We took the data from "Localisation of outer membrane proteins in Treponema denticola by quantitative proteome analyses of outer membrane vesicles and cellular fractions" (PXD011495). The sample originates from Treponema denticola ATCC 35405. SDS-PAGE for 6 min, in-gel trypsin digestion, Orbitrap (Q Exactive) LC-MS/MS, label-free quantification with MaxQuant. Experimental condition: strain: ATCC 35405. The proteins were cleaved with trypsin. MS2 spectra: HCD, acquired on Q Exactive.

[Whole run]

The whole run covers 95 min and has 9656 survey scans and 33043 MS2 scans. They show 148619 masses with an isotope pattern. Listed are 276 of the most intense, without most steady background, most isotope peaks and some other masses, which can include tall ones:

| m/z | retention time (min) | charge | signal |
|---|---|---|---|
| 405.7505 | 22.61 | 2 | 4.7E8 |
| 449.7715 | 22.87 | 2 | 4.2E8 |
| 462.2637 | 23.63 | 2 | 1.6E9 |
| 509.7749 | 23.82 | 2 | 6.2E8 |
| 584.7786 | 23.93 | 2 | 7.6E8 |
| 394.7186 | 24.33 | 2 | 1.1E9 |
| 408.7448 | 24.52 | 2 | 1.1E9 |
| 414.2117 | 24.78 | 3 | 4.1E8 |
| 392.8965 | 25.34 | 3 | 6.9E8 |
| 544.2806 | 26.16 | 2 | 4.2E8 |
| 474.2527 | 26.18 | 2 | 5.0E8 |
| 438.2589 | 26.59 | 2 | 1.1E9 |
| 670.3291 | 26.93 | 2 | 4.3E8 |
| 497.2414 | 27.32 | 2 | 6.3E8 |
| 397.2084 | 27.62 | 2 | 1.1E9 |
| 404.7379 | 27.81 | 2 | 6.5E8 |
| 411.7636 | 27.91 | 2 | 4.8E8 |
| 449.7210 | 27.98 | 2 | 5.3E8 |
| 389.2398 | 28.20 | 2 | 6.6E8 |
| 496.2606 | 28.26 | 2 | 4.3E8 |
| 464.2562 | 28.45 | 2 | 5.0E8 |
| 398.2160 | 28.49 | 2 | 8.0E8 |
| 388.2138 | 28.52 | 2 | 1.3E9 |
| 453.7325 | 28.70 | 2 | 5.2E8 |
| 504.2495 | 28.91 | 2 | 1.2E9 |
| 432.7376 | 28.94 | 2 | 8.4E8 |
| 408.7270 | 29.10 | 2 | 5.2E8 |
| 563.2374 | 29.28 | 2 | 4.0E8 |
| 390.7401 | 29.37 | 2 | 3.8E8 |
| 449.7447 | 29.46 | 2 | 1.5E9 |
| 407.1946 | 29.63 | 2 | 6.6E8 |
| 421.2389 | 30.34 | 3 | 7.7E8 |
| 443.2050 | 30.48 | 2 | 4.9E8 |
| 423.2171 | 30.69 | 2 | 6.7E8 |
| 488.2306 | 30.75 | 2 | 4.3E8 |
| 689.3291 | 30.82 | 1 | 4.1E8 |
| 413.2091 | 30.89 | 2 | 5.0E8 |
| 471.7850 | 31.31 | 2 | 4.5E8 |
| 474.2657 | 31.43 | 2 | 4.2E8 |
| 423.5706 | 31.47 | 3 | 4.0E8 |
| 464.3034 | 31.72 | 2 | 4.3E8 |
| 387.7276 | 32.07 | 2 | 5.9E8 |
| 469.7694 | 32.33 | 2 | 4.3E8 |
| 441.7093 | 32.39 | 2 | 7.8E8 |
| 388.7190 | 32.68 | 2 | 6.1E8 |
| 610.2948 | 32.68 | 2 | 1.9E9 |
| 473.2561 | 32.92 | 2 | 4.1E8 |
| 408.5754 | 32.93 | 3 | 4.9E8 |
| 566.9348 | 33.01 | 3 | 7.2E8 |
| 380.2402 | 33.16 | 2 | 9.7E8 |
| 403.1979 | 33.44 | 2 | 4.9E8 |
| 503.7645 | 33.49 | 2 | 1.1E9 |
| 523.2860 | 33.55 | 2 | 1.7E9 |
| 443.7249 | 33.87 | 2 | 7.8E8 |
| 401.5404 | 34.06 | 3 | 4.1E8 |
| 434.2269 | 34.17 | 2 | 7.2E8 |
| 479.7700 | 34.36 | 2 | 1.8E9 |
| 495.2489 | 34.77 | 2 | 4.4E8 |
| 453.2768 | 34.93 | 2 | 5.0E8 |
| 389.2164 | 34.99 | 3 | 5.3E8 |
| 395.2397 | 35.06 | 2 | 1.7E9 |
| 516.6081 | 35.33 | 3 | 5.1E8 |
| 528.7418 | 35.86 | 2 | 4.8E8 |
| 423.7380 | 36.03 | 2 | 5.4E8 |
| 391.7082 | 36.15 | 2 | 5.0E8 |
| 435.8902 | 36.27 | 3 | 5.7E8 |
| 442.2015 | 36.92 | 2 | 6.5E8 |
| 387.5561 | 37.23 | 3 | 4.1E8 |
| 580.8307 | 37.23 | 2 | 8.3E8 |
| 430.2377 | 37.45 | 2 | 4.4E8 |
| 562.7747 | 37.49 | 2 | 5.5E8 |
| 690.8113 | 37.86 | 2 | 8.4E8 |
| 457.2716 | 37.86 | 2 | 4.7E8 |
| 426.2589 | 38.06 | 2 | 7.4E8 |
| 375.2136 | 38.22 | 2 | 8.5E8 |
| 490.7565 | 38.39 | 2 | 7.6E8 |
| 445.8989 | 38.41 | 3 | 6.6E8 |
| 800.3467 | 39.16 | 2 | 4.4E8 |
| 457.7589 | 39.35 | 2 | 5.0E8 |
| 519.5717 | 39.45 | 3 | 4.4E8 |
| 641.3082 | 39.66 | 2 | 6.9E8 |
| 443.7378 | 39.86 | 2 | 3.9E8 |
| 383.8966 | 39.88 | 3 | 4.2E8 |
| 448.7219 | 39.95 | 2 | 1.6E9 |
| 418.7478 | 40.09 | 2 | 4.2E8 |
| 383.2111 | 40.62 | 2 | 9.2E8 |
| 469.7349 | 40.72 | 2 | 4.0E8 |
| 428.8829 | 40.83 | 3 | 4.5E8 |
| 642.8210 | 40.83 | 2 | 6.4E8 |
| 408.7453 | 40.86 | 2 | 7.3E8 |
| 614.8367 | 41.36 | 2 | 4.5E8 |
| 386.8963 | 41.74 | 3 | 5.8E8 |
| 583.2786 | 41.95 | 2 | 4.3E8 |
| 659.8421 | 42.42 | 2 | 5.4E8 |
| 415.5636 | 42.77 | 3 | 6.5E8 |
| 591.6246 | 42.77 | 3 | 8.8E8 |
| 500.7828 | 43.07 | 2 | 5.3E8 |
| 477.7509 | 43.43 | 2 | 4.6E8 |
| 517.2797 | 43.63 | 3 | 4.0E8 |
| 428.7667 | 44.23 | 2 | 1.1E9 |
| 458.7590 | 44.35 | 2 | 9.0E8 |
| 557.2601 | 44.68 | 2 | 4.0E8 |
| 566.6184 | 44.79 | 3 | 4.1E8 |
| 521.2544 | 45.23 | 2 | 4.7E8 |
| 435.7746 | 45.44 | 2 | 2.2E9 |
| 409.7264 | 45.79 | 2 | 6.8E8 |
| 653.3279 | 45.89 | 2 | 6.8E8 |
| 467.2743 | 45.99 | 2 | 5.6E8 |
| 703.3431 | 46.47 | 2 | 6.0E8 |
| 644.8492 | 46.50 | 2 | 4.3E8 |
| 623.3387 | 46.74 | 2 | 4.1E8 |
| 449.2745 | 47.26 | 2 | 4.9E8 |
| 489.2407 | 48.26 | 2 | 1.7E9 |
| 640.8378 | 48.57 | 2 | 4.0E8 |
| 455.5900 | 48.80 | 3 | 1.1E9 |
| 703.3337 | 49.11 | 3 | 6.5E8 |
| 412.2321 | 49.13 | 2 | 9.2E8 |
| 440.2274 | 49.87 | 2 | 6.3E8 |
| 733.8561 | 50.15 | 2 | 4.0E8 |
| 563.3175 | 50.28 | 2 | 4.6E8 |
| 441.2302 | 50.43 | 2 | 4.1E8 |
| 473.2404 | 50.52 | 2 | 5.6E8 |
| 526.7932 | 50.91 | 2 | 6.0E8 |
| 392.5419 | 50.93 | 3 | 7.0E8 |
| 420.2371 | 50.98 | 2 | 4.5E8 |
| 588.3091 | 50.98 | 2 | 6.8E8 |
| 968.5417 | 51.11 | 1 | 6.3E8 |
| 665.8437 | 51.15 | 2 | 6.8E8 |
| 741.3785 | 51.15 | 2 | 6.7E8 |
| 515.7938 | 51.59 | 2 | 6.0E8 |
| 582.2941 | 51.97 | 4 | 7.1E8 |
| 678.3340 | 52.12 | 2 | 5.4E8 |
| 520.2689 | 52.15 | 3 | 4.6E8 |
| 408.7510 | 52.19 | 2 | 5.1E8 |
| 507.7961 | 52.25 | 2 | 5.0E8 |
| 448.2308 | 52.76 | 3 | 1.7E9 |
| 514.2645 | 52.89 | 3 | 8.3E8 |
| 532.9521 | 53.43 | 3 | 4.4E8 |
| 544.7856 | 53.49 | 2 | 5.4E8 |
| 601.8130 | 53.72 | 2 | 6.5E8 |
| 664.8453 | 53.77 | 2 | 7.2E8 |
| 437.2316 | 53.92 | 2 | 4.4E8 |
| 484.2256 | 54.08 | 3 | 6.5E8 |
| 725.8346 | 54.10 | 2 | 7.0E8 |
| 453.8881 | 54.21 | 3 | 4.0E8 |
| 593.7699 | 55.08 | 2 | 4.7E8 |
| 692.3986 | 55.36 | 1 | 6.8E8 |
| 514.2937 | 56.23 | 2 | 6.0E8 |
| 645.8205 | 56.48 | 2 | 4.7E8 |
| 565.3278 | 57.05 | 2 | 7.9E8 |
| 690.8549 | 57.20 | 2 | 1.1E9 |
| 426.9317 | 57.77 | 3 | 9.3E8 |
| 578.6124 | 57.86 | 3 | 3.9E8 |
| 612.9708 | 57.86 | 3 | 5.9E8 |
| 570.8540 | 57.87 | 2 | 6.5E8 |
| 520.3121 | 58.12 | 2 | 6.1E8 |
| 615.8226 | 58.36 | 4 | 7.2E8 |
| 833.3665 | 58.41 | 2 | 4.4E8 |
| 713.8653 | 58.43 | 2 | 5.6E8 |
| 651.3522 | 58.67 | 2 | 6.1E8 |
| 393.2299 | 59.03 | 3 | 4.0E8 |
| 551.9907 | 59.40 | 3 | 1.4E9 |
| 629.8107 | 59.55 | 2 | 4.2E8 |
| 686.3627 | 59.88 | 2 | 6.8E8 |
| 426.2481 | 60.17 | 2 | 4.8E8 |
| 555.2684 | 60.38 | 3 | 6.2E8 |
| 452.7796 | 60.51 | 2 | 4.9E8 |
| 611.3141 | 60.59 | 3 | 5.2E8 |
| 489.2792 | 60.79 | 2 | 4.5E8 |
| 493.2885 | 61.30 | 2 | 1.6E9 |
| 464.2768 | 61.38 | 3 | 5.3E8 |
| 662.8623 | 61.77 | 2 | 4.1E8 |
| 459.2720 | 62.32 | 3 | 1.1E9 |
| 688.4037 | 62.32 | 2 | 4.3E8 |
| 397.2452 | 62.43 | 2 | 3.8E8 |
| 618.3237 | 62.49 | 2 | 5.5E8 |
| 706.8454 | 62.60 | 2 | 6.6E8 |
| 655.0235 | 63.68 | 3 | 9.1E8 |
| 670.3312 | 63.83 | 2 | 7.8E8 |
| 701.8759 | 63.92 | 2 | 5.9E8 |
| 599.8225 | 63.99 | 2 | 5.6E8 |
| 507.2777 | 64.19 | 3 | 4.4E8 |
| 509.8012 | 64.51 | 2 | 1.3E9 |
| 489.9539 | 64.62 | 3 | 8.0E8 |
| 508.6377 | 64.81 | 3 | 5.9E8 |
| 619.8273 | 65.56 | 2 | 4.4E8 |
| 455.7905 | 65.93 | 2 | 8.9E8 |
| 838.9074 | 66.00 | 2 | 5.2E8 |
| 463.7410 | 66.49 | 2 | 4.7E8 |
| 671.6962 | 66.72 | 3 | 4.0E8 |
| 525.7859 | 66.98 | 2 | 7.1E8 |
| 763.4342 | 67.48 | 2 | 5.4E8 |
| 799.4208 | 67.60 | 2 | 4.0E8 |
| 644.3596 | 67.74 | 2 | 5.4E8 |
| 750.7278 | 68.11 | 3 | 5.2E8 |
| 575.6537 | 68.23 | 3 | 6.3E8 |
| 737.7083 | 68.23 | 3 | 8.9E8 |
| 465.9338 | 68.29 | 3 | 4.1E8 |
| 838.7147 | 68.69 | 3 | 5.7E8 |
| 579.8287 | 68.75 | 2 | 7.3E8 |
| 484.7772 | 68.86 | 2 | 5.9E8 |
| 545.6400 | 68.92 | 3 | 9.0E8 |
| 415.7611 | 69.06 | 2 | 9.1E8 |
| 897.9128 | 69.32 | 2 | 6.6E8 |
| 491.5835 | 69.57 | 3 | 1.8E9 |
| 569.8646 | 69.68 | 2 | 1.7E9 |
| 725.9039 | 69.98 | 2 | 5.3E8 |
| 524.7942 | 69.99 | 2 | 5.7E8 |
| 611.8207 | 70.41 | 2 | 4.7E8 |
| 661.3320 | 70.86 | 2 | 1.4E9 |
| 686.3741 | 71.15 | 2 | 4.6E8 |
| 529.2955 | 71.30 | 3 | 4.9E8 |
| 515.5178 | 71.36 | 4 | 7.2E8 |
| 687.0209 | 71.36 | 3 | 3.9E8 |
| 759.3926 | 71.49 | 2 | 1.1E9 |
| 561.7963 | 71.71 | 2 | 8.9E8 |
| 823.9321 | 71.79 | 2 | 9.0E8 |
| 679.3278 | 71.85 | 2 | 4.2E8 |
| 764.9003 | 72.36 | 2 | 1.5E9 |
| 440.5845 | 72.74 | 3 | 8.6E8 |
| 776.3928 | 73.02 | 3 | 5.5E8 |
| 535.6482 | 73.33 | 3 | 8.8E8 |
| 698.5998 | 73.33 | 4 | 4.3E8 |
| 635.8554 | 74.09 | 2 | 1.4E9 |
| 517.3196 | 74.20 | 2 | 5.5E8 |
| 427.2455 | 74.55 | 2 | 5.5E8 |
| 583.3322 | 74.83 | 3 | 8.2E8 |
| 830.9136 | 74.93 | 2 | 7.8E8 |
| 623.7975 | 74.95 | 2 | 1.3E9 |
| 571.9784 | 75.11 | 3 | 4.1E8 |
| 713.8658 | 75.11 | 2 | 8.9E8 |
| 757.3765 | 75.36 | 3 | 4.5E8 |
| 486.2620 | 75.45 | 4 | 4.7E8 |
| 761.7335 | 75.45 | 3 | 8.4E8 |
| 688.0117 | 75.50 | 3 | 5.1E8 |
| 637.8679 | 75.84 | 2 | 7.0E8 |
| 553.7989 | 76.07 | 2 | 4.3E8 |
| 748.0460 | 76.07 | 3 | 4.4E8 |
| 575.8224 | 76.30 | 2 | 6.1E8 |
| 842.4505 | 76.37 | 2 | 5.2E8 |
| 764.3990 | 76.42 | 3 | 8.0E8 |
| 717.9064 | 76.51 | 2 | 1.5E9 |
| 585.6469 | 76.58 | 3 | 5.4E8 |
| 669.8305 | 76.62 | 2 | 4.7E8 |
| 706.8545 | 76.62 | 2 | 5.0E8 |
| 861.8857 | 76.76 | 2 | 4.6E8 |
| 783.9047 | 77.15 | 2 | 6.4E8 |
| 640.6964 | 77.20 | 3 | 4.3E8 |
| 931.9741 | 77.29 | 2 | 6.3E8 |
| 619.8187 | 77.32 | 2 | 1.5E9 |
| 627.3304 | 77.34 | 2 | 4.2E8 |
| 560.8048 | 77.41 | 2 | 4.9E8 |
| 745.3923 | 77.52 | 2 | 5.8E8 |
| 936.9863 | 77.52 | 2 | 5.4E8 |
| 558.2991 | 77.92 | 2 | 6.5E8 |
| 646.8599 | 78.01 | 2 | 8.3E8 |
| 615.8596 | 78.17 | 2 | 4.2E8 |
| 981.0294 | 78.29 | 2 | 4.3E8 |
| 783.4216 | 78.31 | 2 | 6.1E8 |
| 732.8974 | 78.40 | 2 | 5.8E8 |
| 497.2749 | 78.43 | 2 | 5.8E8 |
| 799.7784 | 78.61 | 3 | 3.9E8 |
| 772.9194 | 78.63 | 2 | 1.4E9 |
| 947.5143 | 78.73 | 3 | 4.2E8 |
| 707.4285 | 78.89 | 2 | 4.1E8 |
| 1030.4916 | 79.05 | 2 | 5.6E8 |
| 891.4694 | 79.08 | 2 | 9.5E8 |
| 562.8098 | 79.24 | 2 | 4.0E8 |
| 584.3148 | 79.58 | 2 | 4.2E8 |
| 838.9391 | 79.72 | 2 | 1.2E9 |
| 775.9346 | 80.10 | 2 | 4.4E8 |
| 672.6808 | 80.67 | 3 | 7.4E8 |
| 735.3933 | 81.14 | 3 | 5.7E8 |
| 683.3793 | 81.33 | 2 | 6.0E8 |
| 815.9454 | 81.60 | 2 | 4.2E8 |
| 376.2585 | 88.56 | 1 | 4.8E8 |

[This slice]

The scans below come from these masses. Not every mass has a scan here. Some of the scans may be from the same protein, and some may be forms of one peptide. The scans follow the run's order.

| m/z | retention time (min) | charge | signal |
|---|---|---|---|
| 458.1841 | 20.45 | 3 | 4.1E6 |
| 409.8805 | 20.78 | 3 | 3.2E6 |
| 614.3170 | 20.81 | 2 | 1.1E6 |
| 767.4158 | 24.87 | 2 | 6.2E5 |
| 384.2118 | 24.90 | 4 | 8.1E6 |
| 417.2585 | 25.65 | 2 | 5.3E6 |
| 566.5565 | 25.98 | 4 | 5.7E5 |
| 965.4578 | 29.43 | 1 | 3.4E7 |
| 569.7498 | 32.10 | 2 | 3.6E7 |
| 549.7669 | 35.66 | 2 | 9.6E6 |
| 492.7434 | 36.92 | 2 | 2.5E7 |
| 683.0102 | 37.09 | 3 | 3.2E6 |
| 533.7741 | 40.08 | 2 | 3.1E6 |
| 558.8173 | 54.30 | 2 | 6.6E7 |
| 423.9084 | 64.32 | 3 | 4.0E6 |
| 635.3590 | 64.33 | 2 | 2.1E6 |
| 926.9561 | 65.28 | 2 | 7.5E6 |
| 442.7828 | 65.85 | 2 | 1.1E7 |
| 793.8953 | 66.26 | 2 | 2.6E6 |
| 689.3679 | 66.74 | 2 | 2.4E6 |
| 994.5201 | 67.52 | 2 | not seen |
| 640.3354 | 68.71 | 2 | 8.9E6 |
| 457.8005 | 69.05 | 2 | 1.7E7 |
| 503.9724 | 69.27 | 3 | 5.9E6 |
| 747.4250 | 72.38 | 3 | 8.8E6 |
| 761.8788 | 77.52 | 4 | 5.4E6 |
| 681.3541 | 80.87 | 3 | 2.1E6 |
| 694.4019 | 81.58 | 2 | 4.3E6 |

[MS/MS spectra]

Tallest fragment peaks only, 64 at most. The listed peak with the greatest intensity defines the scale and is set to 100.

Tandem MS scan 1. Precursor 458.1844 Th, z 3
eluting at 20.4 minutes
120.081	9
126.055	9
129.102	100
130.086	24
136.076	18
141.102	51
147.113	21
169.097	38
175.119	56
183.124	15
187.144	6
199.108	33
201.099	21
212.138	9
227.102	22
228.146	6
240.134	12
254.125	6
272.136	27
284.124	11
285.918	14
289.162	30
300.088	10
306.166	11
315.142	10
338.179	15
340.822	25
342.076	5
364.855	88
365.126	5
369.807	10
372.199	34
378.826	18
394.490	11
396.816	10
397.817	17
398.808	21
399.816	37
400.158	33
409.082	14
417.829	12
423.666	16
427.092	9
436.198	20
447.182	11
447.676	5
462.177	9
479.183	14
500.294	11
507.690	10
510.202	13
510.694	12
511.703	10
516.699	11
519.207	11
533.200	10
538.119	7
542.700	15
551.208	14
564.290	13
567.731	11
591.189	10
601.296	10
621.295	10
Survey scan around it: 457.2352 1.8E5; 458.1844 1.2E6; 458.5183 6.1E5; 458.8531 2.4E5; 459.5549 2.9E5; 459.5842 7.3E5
First choice: unassigned

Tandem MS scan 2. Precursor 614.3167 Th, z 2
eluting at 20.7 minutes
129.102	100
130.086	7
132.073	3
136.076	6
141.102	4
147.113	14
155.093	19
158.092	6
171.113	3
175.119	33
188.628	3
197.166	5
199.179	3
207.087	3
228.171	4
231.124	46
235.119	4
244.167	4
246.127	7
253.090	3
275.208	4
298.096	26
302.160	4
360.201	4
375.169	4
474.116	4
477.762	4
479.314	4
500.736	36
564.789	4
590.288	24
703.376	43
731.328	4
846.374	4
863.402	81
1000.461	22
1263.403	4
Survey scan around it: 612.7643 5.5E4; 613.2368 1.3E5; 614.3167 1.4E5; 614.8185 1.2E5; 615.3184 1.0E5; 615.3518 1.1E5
First choice: VKHC(cam)ITENAR [0.99]
Matched peaks:
158.092 → y1-NH3
175.119 → y1
228.171 → b2
298.096 → int HC(cam)
360.201 → y3
375.169 → int C(cam)IT
500.736 → y8++
564.789 → y9++
590.288 → y5
703.376 → y6
846.374 → y7-NH3
863.402 → y7
1000.461 → y8

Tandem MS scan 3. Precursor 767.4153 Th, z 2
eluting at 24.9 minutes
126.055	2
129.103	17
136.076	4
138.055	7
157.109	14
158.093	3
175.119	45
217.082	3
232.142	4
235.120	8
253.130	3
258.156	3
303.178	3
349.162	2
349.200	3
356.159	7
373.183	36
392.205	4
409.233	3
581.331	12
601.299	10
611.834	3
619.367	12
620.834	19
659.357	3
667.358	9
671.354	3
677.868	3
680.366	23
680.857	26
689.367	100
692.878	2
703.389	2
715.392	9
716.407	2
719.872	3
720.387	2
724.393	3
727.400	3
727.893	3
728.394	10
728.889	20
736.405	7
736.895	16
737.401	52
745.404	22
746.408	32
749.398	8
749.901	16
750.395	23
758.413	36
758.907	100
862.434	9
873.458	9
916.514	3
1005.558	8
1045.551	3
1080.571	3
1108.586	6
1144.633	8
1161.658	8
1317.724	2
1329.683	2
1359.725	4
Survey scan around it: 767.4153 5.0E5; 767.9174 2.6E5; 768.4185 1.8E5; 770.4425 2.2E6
First choice: RTDVETGRPLPHR [0.99]
Matched peaks:
157.109 → y1-H2O
158.093 → y1-NH3
175.119 → y1
217.082 → int TD
235.120 → int PH
258.156 → b2
356.159 → b3-NH3
373.183 → b3
392.205 → y3-NH3
409.233 → y3
581.331 → y10++
601.299 → b5
611.834 → b11++
619.367 → y5
671.354 → b12-H2O++
680.366 → b12++
680.857 → y12-NH3++
689.367 → y12++
758.413 → prec-H2O++
758.907 → prec-NH3++
916.514 → y8-NH3
1045.551 → y9-NH3
1108.586 → b10-NH3
1144.633 → y10-NH3
1161.658 → y10
1359.725 → b12

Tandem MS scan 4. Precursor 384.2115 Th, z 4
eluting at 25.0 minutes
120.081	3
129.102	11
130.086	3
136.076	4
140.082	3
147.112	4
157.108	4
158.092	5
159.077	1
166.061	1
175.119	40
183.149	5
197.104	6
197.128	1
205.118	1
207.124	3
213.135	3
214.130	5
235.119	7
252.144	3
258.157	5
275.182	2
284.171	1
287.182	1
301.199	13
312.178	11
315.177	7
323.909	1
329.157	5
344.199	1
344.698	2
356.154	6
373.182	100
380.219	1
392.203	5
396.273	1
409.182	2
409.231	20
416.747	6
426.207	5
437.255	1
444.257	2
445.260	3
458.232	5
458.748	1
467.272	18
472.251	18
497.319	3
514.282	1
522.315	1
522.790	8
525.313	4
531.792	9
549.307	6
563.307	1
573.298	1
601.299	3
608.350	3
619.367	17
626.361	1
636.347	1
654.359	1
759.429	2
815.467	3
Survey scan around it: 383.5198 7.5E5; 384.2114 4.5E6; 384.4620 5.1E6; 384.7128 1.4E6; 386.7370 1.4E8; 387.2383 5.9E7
Same neutral mass as scan 3, at another charge and at about the same time. Shared peaks include scan 3's b2, b3, b5, y1, y3 and y5.
First choice: RTDVETGRPLPHR [0.99]
Matched peaks:
157.108 → y1-H2O
158.092 → y1-NH3
159.077 → int TG
175.119 → y1
205.118 → y3++
207.124 → y5+++
214.130 → int GR
235.119 → int PH
258.157 → b2
312.178 → y2
315.177 → int TGR
356.154 → b3-NH3
373.182 → b3
392.203 → y3-NH3
409.231 → y3
416.747 → y7++
444.257 → a4
458.232 → b8++
467.272 → y8++
472.251 → b4
522.315 → y4
522.790 → y9-H2O++
531.792 → y9++
563.307 → b10++
573.298 → a5
601.299 → b5
619.367 → y5
815.467 → y7-NH3

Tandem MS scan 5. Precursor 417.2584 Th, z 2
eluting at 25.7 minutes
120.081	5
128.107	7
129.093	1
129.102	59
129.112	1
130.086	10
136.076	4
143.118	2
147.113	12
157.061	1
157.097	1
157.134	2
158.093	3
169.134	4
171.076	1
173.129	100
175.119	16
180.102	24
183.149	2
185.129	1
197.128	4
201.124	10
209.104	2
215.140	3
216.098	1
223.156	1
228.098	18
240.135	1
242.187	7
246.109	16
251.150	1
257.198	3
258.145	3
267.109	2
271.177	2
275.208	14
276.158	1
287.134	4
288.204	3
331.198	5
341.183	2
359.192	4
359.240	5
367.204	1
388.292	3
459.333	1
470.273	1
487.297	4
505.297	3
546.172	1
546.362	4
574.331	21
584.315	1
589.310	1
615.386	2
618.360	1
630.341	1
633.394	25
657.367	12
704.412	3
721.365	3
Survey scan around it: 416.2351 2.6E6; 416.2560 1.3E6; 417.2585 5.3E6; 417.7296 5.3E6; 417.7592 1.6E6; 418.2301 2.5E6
First choice: SISSALKK [0.99]
Matched peaks:
129.102 → y1-H2O
130.086 → y1-NH3
147.113 → y1
173.129 → a2
201.124 → b2
228.098 → int SSA-H2O
246.109 → int SSA
257.198 → y2-H2O
275.208 → y2
359.192 → int ISSA
388.292 → y3
459.333 → y4
546.362 → y5
615.386 → y6-H2O
633.394 → y6
Further peaks fit a co-eluting peptide: LM(ox)SQALR, charge 2, m/z 417.73; its peaks: y1 175.119, y2 288.204, y3 359.240, y4 487.297, y5 574.331, y6 721.365

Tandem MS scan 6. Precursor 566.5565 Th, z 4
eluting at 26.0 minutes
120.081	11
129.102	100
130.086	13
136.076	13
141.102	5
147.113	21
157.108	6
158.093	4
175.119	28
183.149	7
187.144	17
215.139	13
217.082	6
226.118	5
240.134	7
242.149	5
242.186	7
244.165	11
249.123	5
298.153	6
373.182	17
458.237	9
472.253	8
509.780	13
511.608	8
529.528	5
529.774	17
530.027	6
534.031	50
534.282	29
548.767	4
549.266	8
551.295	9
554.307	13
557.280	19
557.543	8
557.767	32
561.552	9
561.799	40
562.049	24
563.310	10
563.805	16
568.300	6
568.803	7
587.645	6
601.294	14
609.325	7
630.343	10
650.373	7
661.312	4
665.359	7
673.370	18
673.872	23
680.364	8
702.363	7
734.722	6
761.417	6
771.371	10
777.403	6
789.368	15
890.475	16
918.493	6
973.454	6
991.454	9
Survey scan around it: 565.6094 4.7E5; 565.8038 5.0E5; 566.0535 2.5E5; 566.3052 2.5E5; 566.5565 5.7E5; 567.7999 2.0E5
First choice: RTDVETGRPLPHREESRPK isolated at M+3 [0.90]
Matched peaks:
129.102 → y1-H2O
130.086 → y1-NH3
147.113 → y1
244.165 → y2
373.182 → b3
458.237 → b8++
472.253 → b4
554.307 → b10-H2O++
561.552 → prec-NH3++++
561.799 → prec-NH3++++ M+1
562.049 → prec-NH3++++ M+2
563.310 → b10++
568.300 → y9++
568.803 → y9++ M+1
601.294 → b5
673.370 → y11++
673.872 → y11++ M+1
680.364 → b12++

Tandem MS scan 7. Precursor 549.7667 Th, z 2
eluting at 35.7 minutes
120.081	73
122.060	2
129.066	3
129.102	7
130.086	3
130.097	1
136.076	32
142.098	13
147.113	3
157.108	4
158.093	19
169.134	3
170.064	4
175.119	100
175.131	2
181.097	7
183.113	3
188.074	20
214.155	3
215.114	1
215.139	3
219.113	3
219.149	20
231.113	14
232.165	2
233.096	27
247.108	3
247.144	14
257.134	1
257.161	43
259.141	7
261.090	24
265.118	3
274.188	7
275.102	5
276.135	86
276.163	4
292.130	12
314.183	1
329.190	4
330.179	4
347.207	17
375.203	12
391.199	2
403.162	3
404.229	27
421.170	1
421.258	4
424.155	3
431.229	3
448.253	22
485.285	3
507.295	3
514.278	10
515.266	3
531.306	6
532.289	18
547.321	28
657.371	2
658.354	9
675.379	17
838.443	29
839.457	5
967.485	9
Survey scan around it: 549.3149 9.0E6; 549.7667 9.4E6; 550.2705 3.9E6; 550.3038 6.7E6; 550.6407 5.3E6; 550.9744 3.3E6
First choice: MEYQVTATR [0.99]
Matched peaks:
136.076 → Y immonium
157.108 → y1-H2O
158.093 → y1-NH3
175.119 → y1
233.096 → a2
259.141 → y2-NH3
261.090 → b2
276.163 → y2
292.130 → int YQ
329.190 → y3-H2O
330.179 → y3-NH3
347.207 → y3
391.199 → int YQV
403.162 → int EYQ-H2O
421.170 → int EYQ
424.155 → b3
431.229 → y4-NH3
448.253 → y4
547.321 → y5
657.371 → y6-H2O
658.354 → y6-NH3
675.379 → y6
838.443 → y7
967.485 → y8

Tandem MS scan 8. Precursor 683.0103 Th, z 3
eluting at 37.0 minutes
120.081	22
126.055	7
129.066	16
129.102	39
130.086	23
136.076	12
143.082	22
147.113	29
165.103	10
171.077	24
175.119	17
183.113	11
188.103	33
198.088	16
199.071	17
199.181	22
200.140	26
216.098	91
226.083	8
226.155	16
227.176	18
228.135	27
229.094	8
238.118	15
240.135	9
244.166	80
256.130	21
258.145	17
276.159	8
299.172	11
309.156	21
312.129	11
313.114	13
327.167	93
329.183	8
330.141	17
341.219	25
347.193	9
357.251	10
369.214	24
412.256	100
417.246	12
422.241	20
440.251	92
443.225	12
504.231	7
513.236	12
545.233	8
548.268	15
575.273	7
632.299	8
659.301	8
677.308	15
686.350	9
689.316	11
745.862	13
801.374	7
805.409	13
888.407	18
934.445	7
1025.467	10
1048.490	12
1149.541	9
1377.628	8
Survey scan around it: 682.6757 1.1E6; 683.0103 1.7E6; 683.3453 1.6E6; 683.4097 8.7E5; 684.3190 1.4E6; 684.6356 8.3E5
First choice: NTNLLLNNTNEKESNAEK isolated at M+1 [0.99]
Matched peaks:
129.102 → y1-H2O
130.086 → y1-NH3
147.113 → y1
188.103 → a2
198.088 → b2-H2O
199.071 → b2-NH3
216.098 → b2
258.145 → y2-H2O
276.159 → y2
312.129 → b3-H2O
313.114 → b3-NH3
329.183 → y3-H2O
330.141 → b3
341.219 → int NLL
347.193 → y3
443.225 → b4
548.268 → y5
575.273 → y10++
632.299 → y11++
659.301 → y6-H2O
677.308 → y6
689.316 → y12++
745.862 → y13++
805.409 → y7
934.445 → y8
1048.490 → y9
1149.541 → y10
1377.628 → y12

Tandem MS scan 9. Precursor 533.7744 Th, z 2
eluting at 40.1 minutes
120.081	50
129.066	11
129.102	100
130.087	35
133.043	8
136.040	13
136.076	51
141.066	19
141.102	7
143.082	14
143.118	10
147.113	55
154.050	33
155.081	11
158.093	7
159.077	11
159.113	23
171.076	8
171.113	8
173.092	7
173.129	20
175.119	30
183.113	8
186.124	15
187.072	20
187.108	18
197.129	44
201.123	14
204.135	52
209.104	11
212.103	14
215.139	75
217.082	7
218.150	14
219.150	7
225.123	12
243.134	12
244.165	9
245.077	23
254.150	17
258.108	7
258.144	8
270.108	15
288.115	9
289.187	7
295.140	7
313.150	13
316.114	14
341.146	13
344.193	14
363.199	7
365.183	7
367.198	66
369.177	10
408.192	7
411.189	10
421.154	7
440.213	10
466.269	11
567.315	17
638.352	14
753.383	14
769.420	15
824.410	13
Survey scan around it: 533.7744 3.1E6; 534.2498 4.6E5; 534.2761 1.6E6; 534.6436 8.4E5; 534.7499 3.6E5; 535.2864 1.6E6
First choice: ELADATVYGK [0.99]
Matched peaks:
129.102 → y1-H2O
130.087 → y1-NH3
136.076 → Y immonium
147.113 → y1
186.124 → y2-H2O
187.108 → y2-NH3
204.135 → y2
215.139 → a2
225.123 → b2-H2O
243.134 → b2
258.108 → int ADA
367.198 → y3
411.189 → b4-H2O
466.269 → y4
567.315 → y5
638.352 → y6
753.383 → y7
824.410 → y8

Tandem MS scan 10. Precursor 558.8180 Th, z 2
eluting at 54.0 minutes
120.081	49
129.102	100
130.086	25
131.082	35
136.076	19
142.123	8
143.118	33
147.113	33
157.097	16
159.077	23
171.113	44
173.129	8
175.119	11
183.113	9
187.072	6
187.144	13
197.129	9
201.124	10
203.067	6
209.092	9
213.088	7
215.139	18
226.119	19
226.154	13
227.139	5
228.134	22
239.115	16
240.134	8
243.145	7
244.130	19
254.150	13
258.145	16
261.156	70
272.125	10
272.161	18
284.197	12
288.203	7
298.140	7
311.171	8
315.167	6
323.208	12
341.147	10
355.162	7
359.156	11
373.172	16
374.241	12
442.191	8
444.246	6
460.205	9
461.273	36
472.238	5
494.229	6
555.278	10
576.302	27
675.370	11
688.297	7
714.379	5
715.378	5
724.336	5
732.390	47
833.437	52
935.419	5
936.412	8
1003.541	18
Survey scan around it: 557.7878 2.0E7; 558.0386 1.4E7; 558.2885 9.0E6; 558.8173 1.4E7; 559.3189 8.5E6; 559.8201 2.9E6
First choice: LGLTGVDSINK [0.99]
Matched peaks:
129.102 → y1-H2O
130.086 → y1-NH3
131.082 → int TG-CO
143.118 → a2
147.113 → y1
157.097 → int GV
159.077 → int TG
171.113 → b2
173.129 → int SI-CO
183.113 → int SI-H2O
187.144 → int LT-CO
197.129 → int LT-H2O
201.124 → int SI
203.067 → int DS
215.139 → int LT
228.134 → int IN
240.134 → int TGV-H2O
243.145 → y2-H2O
244.130 → y2-NH3
254.150 → int GLT-H2O
258.145 → int TGV
261.156 → y2
272.125 → int GVD
272.161 → int GLT
284.197 → b3
315.167 → int SIN
359.156 → int GVDS
373.172 → int TGVD
374.241 → y3
444.246 → y4-NH3
461.273 → y4
576.302 → y5
675.370 → y6
714.379 → y7-H2O
732.390 → y7
833.437 → y8
1003.541 → y10

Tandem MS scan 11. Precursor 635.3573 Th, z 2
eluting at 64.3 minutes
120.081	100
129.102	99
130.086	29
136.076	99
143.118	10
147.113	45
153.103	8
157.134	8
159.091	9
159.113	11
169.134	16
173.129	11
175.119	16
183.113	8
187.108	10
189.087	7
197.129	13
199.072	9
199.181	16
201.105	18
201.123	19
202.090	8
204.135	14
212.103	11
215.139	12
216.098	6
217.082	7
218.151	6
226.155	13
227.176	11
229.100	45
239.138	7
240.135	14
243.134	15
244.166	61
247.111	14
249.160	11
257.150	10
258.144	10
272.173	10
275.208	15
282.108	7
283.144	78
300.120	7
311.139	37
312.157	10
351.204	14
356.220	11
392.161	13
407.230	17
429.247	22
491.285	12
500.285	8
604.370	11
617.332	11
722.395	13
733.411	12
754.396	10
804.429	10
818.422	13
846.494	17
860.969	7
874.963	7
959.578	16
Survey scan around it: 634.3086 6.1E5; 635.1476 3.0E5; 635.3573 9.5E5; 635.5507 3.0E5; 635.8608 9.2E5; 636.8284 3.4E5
First choice: FYLLEISEKK [0.99]
Matched peaks:
120.081 → F immonium
129.102 → y1-H2O
130.086 → y1-NH3
136.076 → Y immonium
147.113 → y1
275.208 → y2
283.144 → a2
311.139 → b2
356.220 → int LLE
491.285 → y4
604.370 → y5
733.411 → y6
846.494 → y7
959.578 → y8

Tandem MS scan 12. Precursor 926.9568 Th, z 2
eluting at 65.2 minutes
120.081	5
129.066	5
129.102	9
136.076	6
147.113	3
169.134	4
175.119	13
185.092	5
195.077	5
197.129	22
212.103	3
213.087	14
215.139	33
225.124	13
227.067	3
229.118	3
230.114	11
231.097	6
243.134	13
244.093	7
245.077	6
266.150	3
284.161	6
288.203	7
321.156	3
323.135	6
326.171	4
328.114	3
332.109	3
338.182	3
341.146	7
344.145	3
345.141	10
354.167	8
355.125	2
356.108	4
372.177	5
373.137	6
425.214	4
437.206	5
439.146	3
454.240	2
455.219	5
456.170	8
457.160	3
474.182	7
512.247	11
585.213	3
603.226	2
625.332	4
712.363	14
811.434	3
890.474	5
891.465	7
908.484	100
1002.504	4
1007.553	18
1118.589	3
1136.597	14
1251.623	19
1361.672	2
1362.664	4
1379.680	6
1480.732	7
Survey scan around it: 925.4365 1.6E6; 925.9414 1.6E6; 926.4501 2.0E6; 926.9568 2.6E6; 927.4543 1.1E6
First choice: EIETQDEVPVSLSSYR isolated at M+1 [0.99]
Matched peaks:
136.076 → Y immonium
169.134 → int VP-CO
175.119 → y1
197.129 → int VP
212.103 → int TQ-H2O
213.087 → int ET-H2O
215.139 → a2
225.124 → b2-H2O
227.067 → int DE-H2O
229.118 → int EV
230.114 → int TQ
231.097 → int ET
243.134 → b2
244.093 → int QD
245.077 → int DE
266.150 → int PVS-H2O
284.161 → int PVS
321.156 → y2-NH3
326.171 → int EVP
338.182 → y2
344.145 → int DEV
345.141 → int TQD
354.167 → b3-H2O
355.125 → int QDE-H2O
372.177 → b3
373.137 → int QDE
425.214 → y3
455.219 → b4-H2O
474.182 → int ETQD
512.247 → y4
625.332 → y5
712.363 → y6
811.434 → y7
890.474 → y8-H2O
891.465 → y8-NH3
908.484 → y8
1007.553 → y9
1118.589 → y10-H2O
1136.597 → y10
1251.623 → y11
1361.672 → y12-H2O
1362.664 → y12-NH3
1379.680 → y12
1480.732 → y13

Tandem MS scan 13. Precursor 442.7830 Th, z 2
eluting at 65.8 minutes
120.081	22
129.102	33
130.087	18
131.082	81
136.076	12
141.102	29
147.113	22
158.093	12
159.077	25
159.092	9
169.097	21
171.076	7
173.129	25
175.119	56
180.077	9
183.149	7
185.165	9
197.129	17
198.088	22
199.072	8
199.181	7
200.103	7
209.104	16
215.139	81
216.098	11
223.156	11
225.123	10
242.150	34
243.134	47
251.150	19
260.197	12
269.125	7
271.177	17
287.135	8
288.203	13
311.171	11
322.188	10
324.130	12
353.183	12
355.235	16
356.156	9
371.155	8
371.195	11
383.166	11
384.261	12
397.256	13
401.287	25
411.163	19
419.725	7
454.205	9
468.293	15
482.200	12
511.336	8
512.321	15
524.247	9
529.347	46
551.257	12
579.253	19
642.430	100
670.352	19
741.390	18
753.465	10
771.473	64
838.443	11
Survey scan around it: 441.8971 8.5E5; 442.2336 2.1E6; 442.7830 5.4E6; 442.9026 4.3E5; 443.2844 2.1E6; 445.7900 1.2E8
First choice: IEIQLLR [0.99]
Matched peaks:
158.093 → y1-NH3
175.119 → y1
215.139 → a2
225.123 → b2-H2O
243.134 → b2
271.177 → y2-NH3
288.203 → y2
353.183 → int EIQ-H2O
355.235 → int IQL
371.195 → int EIQ
384.261 → y3-NH3
401.287 → y3
511.336 → y4-H2O
512.321 → y4-NH3
529.347 → y4
642.430 → y5
753.465 → y6-H2O
771.473 → y6

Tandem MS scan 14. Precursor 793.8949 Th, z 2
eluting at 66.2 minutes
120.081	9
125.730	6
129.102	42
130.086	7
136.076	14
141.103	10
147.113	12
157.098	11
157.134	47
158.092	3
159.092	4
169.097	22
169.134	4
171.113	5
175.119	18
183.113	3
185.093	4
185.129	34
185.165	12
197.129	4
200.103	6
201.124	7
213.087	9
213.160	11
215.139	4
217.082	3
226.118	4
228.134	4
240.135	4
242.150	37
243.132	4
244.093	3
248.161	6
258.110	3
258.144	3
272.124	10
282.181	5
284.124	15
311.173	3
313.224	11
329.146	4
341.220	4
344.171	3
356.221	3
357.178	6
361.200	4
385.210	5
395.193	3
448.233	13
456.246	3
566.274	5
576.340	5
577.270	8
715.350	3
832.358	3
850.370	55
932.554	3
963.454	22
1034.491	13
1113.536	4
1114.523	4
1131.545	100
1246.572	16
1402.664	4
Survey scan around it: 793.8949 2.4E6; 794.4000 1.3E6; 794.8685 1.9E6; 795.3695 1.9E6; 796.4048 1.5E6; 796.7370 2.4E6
First choice: ALGVDPAIGSEESWR [0.99]
Matched peaks:
129.102 → int GV-CO
141.103 → int PA-CO
157.098 → int GV
157.134 → a2
158.092 → y1-NH3
159.092 → W immonium
169.097 → int PA
171.113 → int LG
175.119 → y1
185.093 → int DP-CO
185.129 → b2
213.087 → int DP
217.082 → int SE
240.135 → int IGS-H2O
242.150 → b3
258.144 → int IGS
272.124 → int GVD
282.181 → int PAI
284.124 → int DPA
313.224 → a4
341.220 → b4
344.171 → y2-NH3
361.200 → y2
385.210 → int LGVD
448.233 → y3
456.246 → b5
566.274 → y10++
577.270 → y4
832.358 → y7-H2O
850.370 → y7
963.454 → y8
1034.491 → y9
1113.536 → y10-H2O
1114.523 → y10-NH3
1131.545 → y10
1246.572 → y11
1402.664 → y13

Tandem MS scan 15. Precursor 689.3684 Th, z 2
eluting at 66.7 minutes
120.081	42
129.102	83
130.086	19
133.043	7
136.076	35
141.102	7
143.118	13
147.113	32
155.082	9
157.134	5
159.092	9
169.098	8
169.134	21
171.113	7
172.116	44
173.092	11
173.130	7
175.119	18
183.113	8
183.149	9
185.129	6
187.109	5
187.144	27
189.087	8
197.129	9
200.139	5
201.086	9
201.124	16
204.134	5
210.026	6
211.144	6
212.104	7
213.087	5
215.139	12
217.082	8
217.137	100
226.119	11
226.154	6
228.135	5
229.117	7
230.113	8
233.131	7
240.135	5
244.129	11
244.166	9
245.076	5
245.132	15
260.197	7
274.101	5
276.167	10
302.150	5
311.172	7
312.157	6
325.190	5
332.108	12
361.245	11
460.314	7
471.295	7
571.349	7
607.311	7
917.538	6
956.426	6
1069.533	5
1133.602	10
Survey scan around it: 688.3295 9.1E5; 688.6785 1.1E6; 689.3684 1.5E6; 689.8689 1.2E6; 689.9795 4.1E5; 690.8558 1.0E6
First choice: MISEDLTQVTLK [0.99]
Matched peaks:
129.102 → y1-H2O
130.086 → y1-NH3
147.113 → y1
217.137 → a2
245.132 → b2
260.197 → y2
332.108 → int SED
361.245 → y3
460.314 → y4
571.349 → y5-NH3
917.538 → y8
1133.602 → y10

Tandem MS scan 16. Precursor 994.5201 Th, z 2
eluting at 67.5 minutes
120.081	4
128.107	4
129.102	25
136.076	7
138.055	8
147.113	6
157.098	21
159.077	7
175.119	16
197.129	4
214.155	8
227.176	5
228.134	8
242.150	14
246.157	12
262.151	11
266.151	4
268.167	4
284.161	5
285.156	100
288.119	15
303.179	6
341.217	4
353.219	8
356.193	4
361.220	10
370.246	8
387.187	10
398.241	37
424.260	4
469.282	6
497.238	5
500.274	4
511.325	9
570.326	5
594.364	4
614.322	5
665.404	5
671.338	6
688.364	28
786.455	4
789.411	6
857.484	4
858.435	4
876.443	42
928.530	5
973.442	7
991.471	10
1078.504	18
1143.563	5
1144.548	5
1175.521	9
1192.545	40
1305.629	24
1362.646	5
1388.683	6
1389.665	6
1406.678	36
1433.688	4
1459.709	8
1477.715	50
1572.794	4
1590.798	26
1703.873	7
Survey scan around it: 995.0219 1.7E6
First choice: GVQIIATLNSDSTPTEVSR [0.99]
Matched peaks:
129.102 → a2
157.098 → b2
175.119 → y1
214.155 → int QI-CO
227.176 → int II
228.134 → int VQ
242.150 → int QI
262.151 → y2
285.156 → b3
341.217 → int VQI
361.220 → y3
370.246 → a4
387.187 → int STPT
398.241 → b4
511.325 → b5
665.404 → b7-H2O
671.338 → y6-NH3
688.364 → y6
789.411 → y7
858.435 → y8-H2O
876.443 → y8
991.471 → y9
1078.504 → y10
1175.521 → y11-NH3
1192.545 → y11
1305.629 → y12
1406.678 → y13
1459.709 → y14-H2O
1477.715 → y14
1572.794 → y15-H2O
1590.798 → y15
1703.873 → y16

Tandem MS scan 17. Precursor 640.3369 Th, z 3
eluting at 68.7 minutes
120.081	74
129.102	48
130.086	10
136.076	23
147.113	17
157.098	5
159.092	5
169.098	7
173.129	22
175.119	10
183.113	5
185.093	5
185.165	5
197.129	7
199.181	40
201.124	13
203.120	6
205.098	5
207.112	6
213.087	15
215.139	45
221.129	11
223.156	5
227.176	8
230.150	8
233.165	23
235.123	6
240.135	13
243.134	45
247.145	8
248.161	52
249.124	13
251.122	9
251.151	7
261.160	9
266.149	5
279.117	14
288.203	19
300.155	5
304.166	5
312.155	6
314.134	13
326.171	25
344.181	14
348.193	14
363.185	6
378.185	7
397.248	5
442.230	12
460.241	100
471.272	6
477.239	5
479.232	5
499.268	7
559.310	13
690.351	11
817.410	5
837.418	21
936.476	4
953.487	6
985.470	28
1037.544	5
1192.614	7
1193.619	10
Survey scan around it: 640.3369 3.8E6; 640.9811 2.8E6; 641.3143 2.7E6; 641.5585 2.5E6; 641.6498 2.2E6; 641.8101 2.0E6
First choice: LFFGVIEKPQNNEDLR [0.25]
Matched peaks:
120.081 → F immonium
175.119 → y1
233.165 → a2
261.160 → b2
288.203 → y2
985.470 → y8

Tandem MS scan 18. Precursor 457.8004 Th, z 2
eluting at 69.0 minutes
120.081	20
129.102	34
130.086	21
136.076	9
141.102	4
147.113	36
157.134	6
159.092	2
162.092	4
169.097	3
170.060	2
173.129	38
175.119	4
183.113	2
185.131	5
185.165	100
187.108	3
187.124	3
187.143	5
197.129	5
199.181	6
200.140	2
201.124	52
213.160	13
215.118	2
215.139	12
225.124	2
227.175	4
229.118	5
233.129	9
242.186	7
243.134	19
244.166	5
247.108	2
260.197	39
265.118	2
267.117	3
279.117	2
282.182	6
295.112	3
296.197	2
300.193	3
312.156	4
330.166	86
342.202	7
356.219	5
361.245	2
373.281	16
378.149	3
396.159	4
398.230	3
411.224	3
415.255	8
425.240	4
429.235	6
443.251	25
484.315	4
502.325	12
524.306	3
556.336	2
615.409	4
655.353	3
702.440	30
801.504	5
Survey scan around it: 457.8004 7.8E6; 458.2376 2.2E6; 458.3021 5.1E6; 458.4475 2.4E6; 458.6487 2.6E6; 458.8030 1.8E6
First choice: LVSIEILK [0.99]
Matched peaks:
129.102 → y1-H2O
130.086 → y1-NH3
147.113 → y1
185.165 → a2
213.160 → b2
242.186 → y2-H2O
260.197 → y2
282.182 → b3-H2O
300.193 → b3
312.156 → int SIE-H2O
330.166 → int SIE
356.219 → int IEI
373.281 → y3
429.235 → int VSIE
443.251 → int SIEI
484.315 → y4-H2O
502.325 → y4
524.306 → b5-H2O
615.409 → y5
702.440 → y6
801.504 → y7

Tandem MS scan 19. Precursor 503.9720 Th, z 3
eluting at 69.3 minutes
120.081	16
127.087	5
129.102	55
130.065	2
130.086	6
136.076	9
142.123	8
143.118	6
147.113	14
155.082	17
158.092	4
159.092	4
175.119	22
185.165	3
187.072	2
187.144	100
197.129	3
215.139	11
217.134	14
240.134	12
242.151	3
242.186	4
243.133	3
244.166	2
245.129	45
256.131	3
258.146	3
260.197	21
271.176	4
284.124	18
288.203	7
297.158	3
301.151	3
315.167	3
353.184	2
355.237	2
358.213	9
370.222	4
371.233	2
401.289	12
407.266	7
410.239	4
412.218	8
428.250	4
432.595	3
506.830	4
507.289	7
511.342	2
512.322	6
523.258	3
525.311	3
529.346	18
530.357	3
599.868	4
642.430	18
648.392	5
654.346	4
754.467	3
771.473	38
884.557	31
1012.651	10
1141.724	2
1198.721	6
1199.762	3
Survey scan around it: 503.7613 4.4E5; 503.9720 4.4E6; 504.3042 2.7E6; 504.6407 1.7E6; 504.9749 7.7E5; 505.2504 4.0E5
Against scan 13, this peptide measures about 625.34 Da heavier. Shared peaks include scan 13's y1, y2, y3, y4, y5 and y6.
First choice: TIPGEKIEIQLLR [0.99]
Matched peaks:
127.087 → int PG-CO
155.082 → int PG
158.092 → y1-NH3
175.119 → y1
187.072 → int GE
187.144 → a2
197.129 → b2-H2O
215.139 → b2
240.134 → int EK-H2O
242.151 → int IQ
242.186 → int KI
243.133 → int IE
258.146 → int EK
271.176 → y2-NH3
284.124 → int PGE
288.203 → y2
297.158 → int GEK-H2O
315.167 → int GEK
355.237 → int IQL
370.222 → b7++
401.289 → y3
412.218 → int PGEK
428.250 → int GEKI
432.595 → y11+++
506.830 → y8++
512.322 → y4-NH3
529.346 → y4
599.868 → y10++
642.430 → y5
648.392 → y11++
654.346 → int PGEKIE
771.473 → y6
884.557 → y7
1012.651 → y8
1198.721 → y10

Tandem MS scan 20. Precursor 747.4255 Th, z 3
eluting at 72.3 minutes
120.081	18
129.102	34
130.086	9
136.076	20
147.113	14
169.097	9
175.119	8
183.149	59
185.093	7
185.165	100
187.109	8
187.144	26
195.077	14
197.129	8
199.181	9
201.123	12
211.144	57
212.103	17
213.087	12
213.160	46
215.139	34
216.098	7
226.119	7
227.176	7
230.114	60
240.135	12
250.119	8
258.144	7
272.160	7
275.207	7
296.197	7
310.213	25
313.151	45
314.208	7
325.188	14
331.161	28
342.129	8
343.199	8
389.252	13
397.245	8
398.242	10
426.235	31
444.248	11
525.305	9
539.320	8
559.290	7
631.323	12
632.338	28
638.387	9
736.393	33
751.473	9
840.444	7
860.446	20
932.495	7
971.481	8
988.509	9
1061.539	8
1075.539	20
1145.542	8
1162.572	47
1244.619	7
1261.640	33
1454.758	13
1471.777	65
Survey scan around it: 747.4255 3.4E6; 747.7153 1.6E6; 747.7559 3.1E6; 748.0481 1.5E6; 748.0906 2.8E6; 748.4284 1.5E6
First choice: IVTQTIIPIVSSQIDNENKK [0.99]
Matched peaks:
129.102 → y1-H2O
130.086 → y1-NH3
147.113 → y1
169.097 → int VS-H2O
183.149 → int IP-CO
185.165 → a2
187.109 → int VS
187.144 → int TI-CO
197.129 → int TI-H2O
199.181 → int II-CO
201.123 → int VT
211.144 → int IP
212.103 → int TQ-H2O
213.160 → b2
215.139 → int TI
216.098 → int SQ
227.176 → int II
230.114 → int TQ
275.207 → y2
296.197 → b3-H2O
310.213 → int PIV
313.151 → int TQT-H2O
314.208 → b3
325.188 → int QTI-H2O
331.161 → int TQT
343.199 → int QTI
389.252 → y3
397.245 → int PIVS
444.248 → int TQTI
525.305 → b5-H2O
631.323 → y11++
632.338 → y5
638.387 → b6-H2O
736.393 → y13++
751.473 → b7-H2O
860.446 → y7
971.481 → y8-NH3
988.509 → y8
1075.539 → y9
1145.542 → y10-NH3
1162.572 → y10
1244.619 → y11-NH3
1261.640 → y11
1454.758 → y13-NH3
1471.777 → y13

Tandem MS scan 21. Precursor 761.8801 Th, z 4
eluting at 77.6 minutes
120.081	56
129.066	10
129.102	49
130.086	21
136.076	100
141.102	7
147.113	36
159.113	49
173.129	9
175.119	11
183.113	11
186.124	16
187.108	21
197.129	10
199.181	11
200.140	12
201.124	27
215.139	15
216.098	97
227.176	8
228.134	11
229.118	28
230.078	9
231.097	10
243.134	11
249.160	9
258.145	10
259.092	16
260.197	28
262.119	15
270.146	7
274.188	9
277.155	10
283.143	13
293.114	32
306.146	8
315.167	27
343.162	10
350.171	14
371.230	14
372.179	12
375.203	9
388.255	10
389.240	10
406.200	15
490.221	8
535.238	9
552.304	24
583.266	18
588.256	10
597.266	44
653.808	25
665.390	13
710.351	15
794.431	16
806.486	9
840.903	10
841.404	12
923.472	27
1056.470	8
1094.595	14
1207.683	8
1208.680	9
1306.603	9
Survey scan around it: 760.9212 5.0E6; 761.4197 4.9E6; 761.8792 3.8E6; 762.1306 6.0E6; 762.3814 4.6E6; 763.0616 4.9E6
First choice: SVYFDKNDSHIIFNLDNVEEIYEIK [0.99]
Matched peaks:
120.081 → F immonium
129.102 → y1-H2O
130.086 → y1-NH3
136.076 → Y immonium
147.113 → y1
159.113 → a2
187.108 → b2
199.181 → int II-CO
200.140 → int NL-CO
201.124 → int LD-CO
215.139 → int EI-CO
227.176 → int II
228.134 → int NL
229.118 → int LD
230.078 → int ND
231.097 → int EE-CO
243.134 → int EI
249.160 → int IY-CO
259.092 → int EE
260.197 → y2
262.119 → int FN
277.155 → int IY
293.114 → int YE
343.162 → int NLD
350.171 → b3
371.230 → y3-H2O
372.179 → int EEI
375.203 → int IFN
389.240 → y3
406.200 → int EIY
535.238 → int EEIY
552.304 → y4
588.256 → b10-H2O++
597.266 → b10++
653.808 → b11++
665.390 → y5
710.351 → b12++
794.431 → y6
840.903 → b14++
841.404 → b14++ M+1
923.472 → y7
1056.470 → b9
1306.603 → b11

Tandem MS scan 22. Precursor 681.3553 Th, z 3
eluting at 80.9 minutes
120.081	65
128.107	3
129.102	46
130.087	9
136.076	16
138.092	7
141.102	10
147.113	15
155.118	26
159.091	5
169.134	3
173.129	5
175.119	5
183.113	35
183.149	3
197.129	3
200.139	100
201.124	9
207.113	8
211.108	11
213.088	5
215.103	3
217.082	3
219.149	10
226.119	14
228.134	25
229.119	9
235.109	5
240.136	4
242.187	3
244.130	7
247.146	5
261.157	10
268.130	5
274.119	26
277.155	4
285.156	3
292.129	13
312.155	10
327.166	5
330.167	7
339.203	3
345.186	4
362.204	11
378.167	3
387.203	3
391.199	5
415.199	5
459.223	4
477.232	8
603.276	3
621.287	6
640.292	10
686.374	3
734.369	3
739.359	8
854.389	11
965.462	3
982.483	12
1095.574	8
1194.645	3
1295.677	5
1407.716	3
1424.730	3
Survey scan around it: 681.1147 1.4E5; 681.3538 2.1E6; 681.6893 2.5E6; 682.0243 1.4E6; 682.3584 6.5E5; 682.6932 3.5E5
First choice: NLGSFVETVIKDVYDTNK [0.99]
Matched peaks:
120.081 → F immonium
129.102 → y1-H2O
130.087 → y1-NH3
136.076 → Y immonium
147.113 → y1
173.129 → int TV-CO
183.113 → int TV-H2O
200.139 → a2
201.124 → int TV
207.113 → int SF-CO
211.108 → b2-NH3
215.103 → int DV
217.082 → int DT
219.149 → int FV-CO
228.134 → b2
229.119 → int VE
235.109 → int SF
242.187 → int IK
244.130 → y2-NH3
247.146 → int FV
261.157 → y2
268.130 → b3-NH3
274.119 → int GSF-H2O
285.156 → b3
292.129 → int GSF
312.155 → int VET-H2O
330.167 → int VET
362.204 → y3
378.167 → int DVY
391.199 → int GSFV
459.223 → y4-H2O
477.232 → y4
640.292 → y5
739.359 → y6
854.389 → y7
965.462 → y8-NH3
982.483 → y8
1095.574 → y9
1194.645 → y10
1295.677 → y11
1407.716 → y12-NH3
1424.730 → y12

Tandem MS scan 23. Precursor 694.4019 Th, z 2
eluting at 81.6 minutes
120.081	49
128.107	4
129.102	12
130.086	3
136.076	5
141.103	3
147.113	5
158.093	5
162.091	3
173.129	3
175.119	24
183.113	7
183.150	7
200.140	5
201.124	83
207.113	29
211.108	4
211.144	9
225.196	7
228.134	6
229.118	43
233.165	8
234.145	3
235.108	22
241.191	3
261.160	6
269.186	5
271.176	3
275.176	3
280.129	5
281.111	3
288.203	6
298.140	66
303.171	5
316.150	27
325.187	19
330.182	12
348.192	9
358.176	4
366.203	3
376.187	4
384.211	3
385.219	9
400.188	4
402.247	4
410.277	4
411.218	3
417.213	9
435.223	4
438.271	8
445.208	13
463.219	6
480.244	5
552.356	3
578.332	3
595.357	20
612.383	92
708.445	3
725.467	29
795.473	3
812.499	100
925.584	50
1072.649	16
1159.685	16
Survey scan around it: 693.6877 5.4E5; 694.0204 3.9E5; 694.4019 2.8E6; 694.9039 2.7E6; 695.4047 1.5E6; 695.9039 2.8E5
First choice: DLSFLSLPLNLR [0.99]
Matched peaks:
120.081 → F immonium
158.093 → y1-NH3
175.119 → y1
183.150 → int LP-CO
200.140 → int LN-CO
201.124 → a2
207.113 → int SF-CO
211.108 → b2-H2O
211.144 → int LP
228.134 → int LN
229.118 → b2
233.165 → int FL-CO
235.108 → int SF
261.160 → int FL
271.176 → y2-NH3
288.203 → y2
298.140 → b3-H2O
316.150 → b3
325.187 → int PLN
330.182 → int LSF-H2O
348.192 → int LSF
385.219 → y3-NH3
402.247 → y3
435.223 → a4
438.271 → int LPLN
445.208 → b4-H2O
463.219 → b4
595.357 → y5-NH3
612.383 → y5
708.445 → y6-NH3
725.467 → y6
795.473 → y7-NH3
812.499 → y7
925.584 → y8
1072.649 → y9
1159.685 → y10

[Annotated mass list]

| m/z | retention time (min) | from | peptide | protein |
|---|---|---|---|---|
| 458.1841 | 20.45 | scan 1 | unassigned | - |
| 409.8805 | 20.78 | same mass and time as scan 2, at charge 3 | VKHC(cam)ITENAR | Kinase, GHMP family (Q73QI8) |
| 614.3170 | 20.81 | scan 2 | VKHC(cam)ITENAR | Kinase, GHMP family (Q73QI8) |
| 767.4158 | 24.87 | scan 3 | RTDVETGRPLPHR | dnaX |
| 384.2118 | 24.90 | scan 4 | RTDVETGRPLPHR | dnaX |
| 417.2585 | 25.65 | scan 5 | SISSALKK | Methyl-accepting chemotaxis protein (Q73Q04) |
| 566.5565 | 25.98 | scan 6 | RTDVETGRPLPHREESRPK isolated at M+3 | dnaX |
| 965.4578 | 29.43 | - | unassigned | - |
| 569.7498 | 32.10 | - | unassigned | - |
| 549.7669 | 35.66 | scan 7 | MEYQVTATR | dnaX |
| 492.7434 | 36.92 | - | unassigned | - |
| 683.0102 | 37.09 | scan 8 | NTNLLLNNTNEKESNAEK isolated at M+1 | Pallilysin beta barrel domain-containing protein (Q73PF9) |
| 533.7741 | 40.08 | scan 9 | ELADATVYGK | Methyl-accepting chemotaxis protein (Q73Q04) |
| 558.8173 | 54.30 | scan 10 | LGLTGVDSINK | dnaX |
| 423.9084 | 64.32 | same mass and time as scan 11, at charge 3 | FYLLEISEKK | Pallilysin beta barrel domain-containing protein (Q73PF9) |
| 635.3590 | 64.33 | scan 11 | FYLLEISEKK | Pallilysin beta barrel domain-containing protein (Q73PF9) |
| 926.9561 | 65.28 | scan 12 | EIETQDEVPVSLSSYR isolated at M+1 | Pallilysin beta barrel domain-containing protein (Q73PF9) |
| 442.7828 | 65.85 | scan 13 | IEIQLLR | Pallilysin beta barrel domain-containing protein (Q73PF9) |
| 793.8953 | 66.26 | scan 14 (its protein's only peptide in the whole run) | ALGVDPAIGSEESWR | Uncharacterized protein (Q73JN8) (rests on one peptide) |
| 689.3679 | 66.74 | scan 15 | MISEDLTQVTLK | Membrane protein, putative (Q73J72) |
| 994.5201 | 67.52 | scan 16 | GVQIIATLNSDSTPTEVSR | Membrane protein, putative (Q73J72) |
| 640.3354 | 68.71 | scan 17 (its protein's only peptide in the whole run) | LFFGVIEKPQNNEDLR (only a guess) | MiaB-like tRNA modifying enzyme (Q73LH7), if the peptide is right (rests on one peptide) |
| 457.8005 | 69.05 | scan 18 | LVSIEILK | dnaX |
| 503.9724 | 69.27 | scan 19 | TIPGEKIEIQLLR | Pallilysin beta barrel domain-containing protein (Q73PF9) |
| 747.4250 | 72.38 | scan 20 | IVTQTIIPIVSSQIDNENKK | Pallilysin beta barrel domain-containing protein (Q73PF9) |
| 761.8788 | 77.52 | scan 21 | SVYFDKNDSHIIFNLDNVEEIYEIK | Pallilysin beta barrel domain-containing protein (Q73PF9) |
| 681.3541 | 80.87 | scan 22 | NLGSFVETVIKDVYDTNK | Methyl-accepting chemotaxis protein (Q73Q04) |
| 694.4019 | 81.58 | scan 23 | DLSFLSLPLNLR | Kinase, GHMP family (Q73QI8) |

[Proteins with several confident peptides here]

- Scans 2 and 23: 2 peptides of Kinase, GHMP family (TDE_0455, Q73QI8). These scans cover residues 207-218 and 285-294 of its 401 residues.
- Scans 3, 4, 6, 7, 10 and 18: 5 peptides of DNA polymerase III subunit gamma/tau (dnaX, Q73K31). These scans cover residues 1-9, 177-184, 241-251 and 383-401 of its 612 residues.
- Scans 5, 9 and 22: 3 peptides of Methyl-accepting chemotaxis protein (TDE_0640, Q73Q04). These scans cover residues 68-85, 517-526 and 601-608 of its 744 residues.
- Scans 8, 11, 12, 13, 19, 20 and 21: 7 peptides of Pallilysin beta barrel domain-containing protein (TDE_0840, Q73PF9). These scans cover residues 37-56, 194-209, 246-258, 288-312, 373-390 and 452-461 of its 491 residues.
- Scans 15 and 16: 2 peptides of Membrane protein, putative (TDE_2704, Q73J72). These scans cover residues 155-173 and 804-815 of its 898 residues.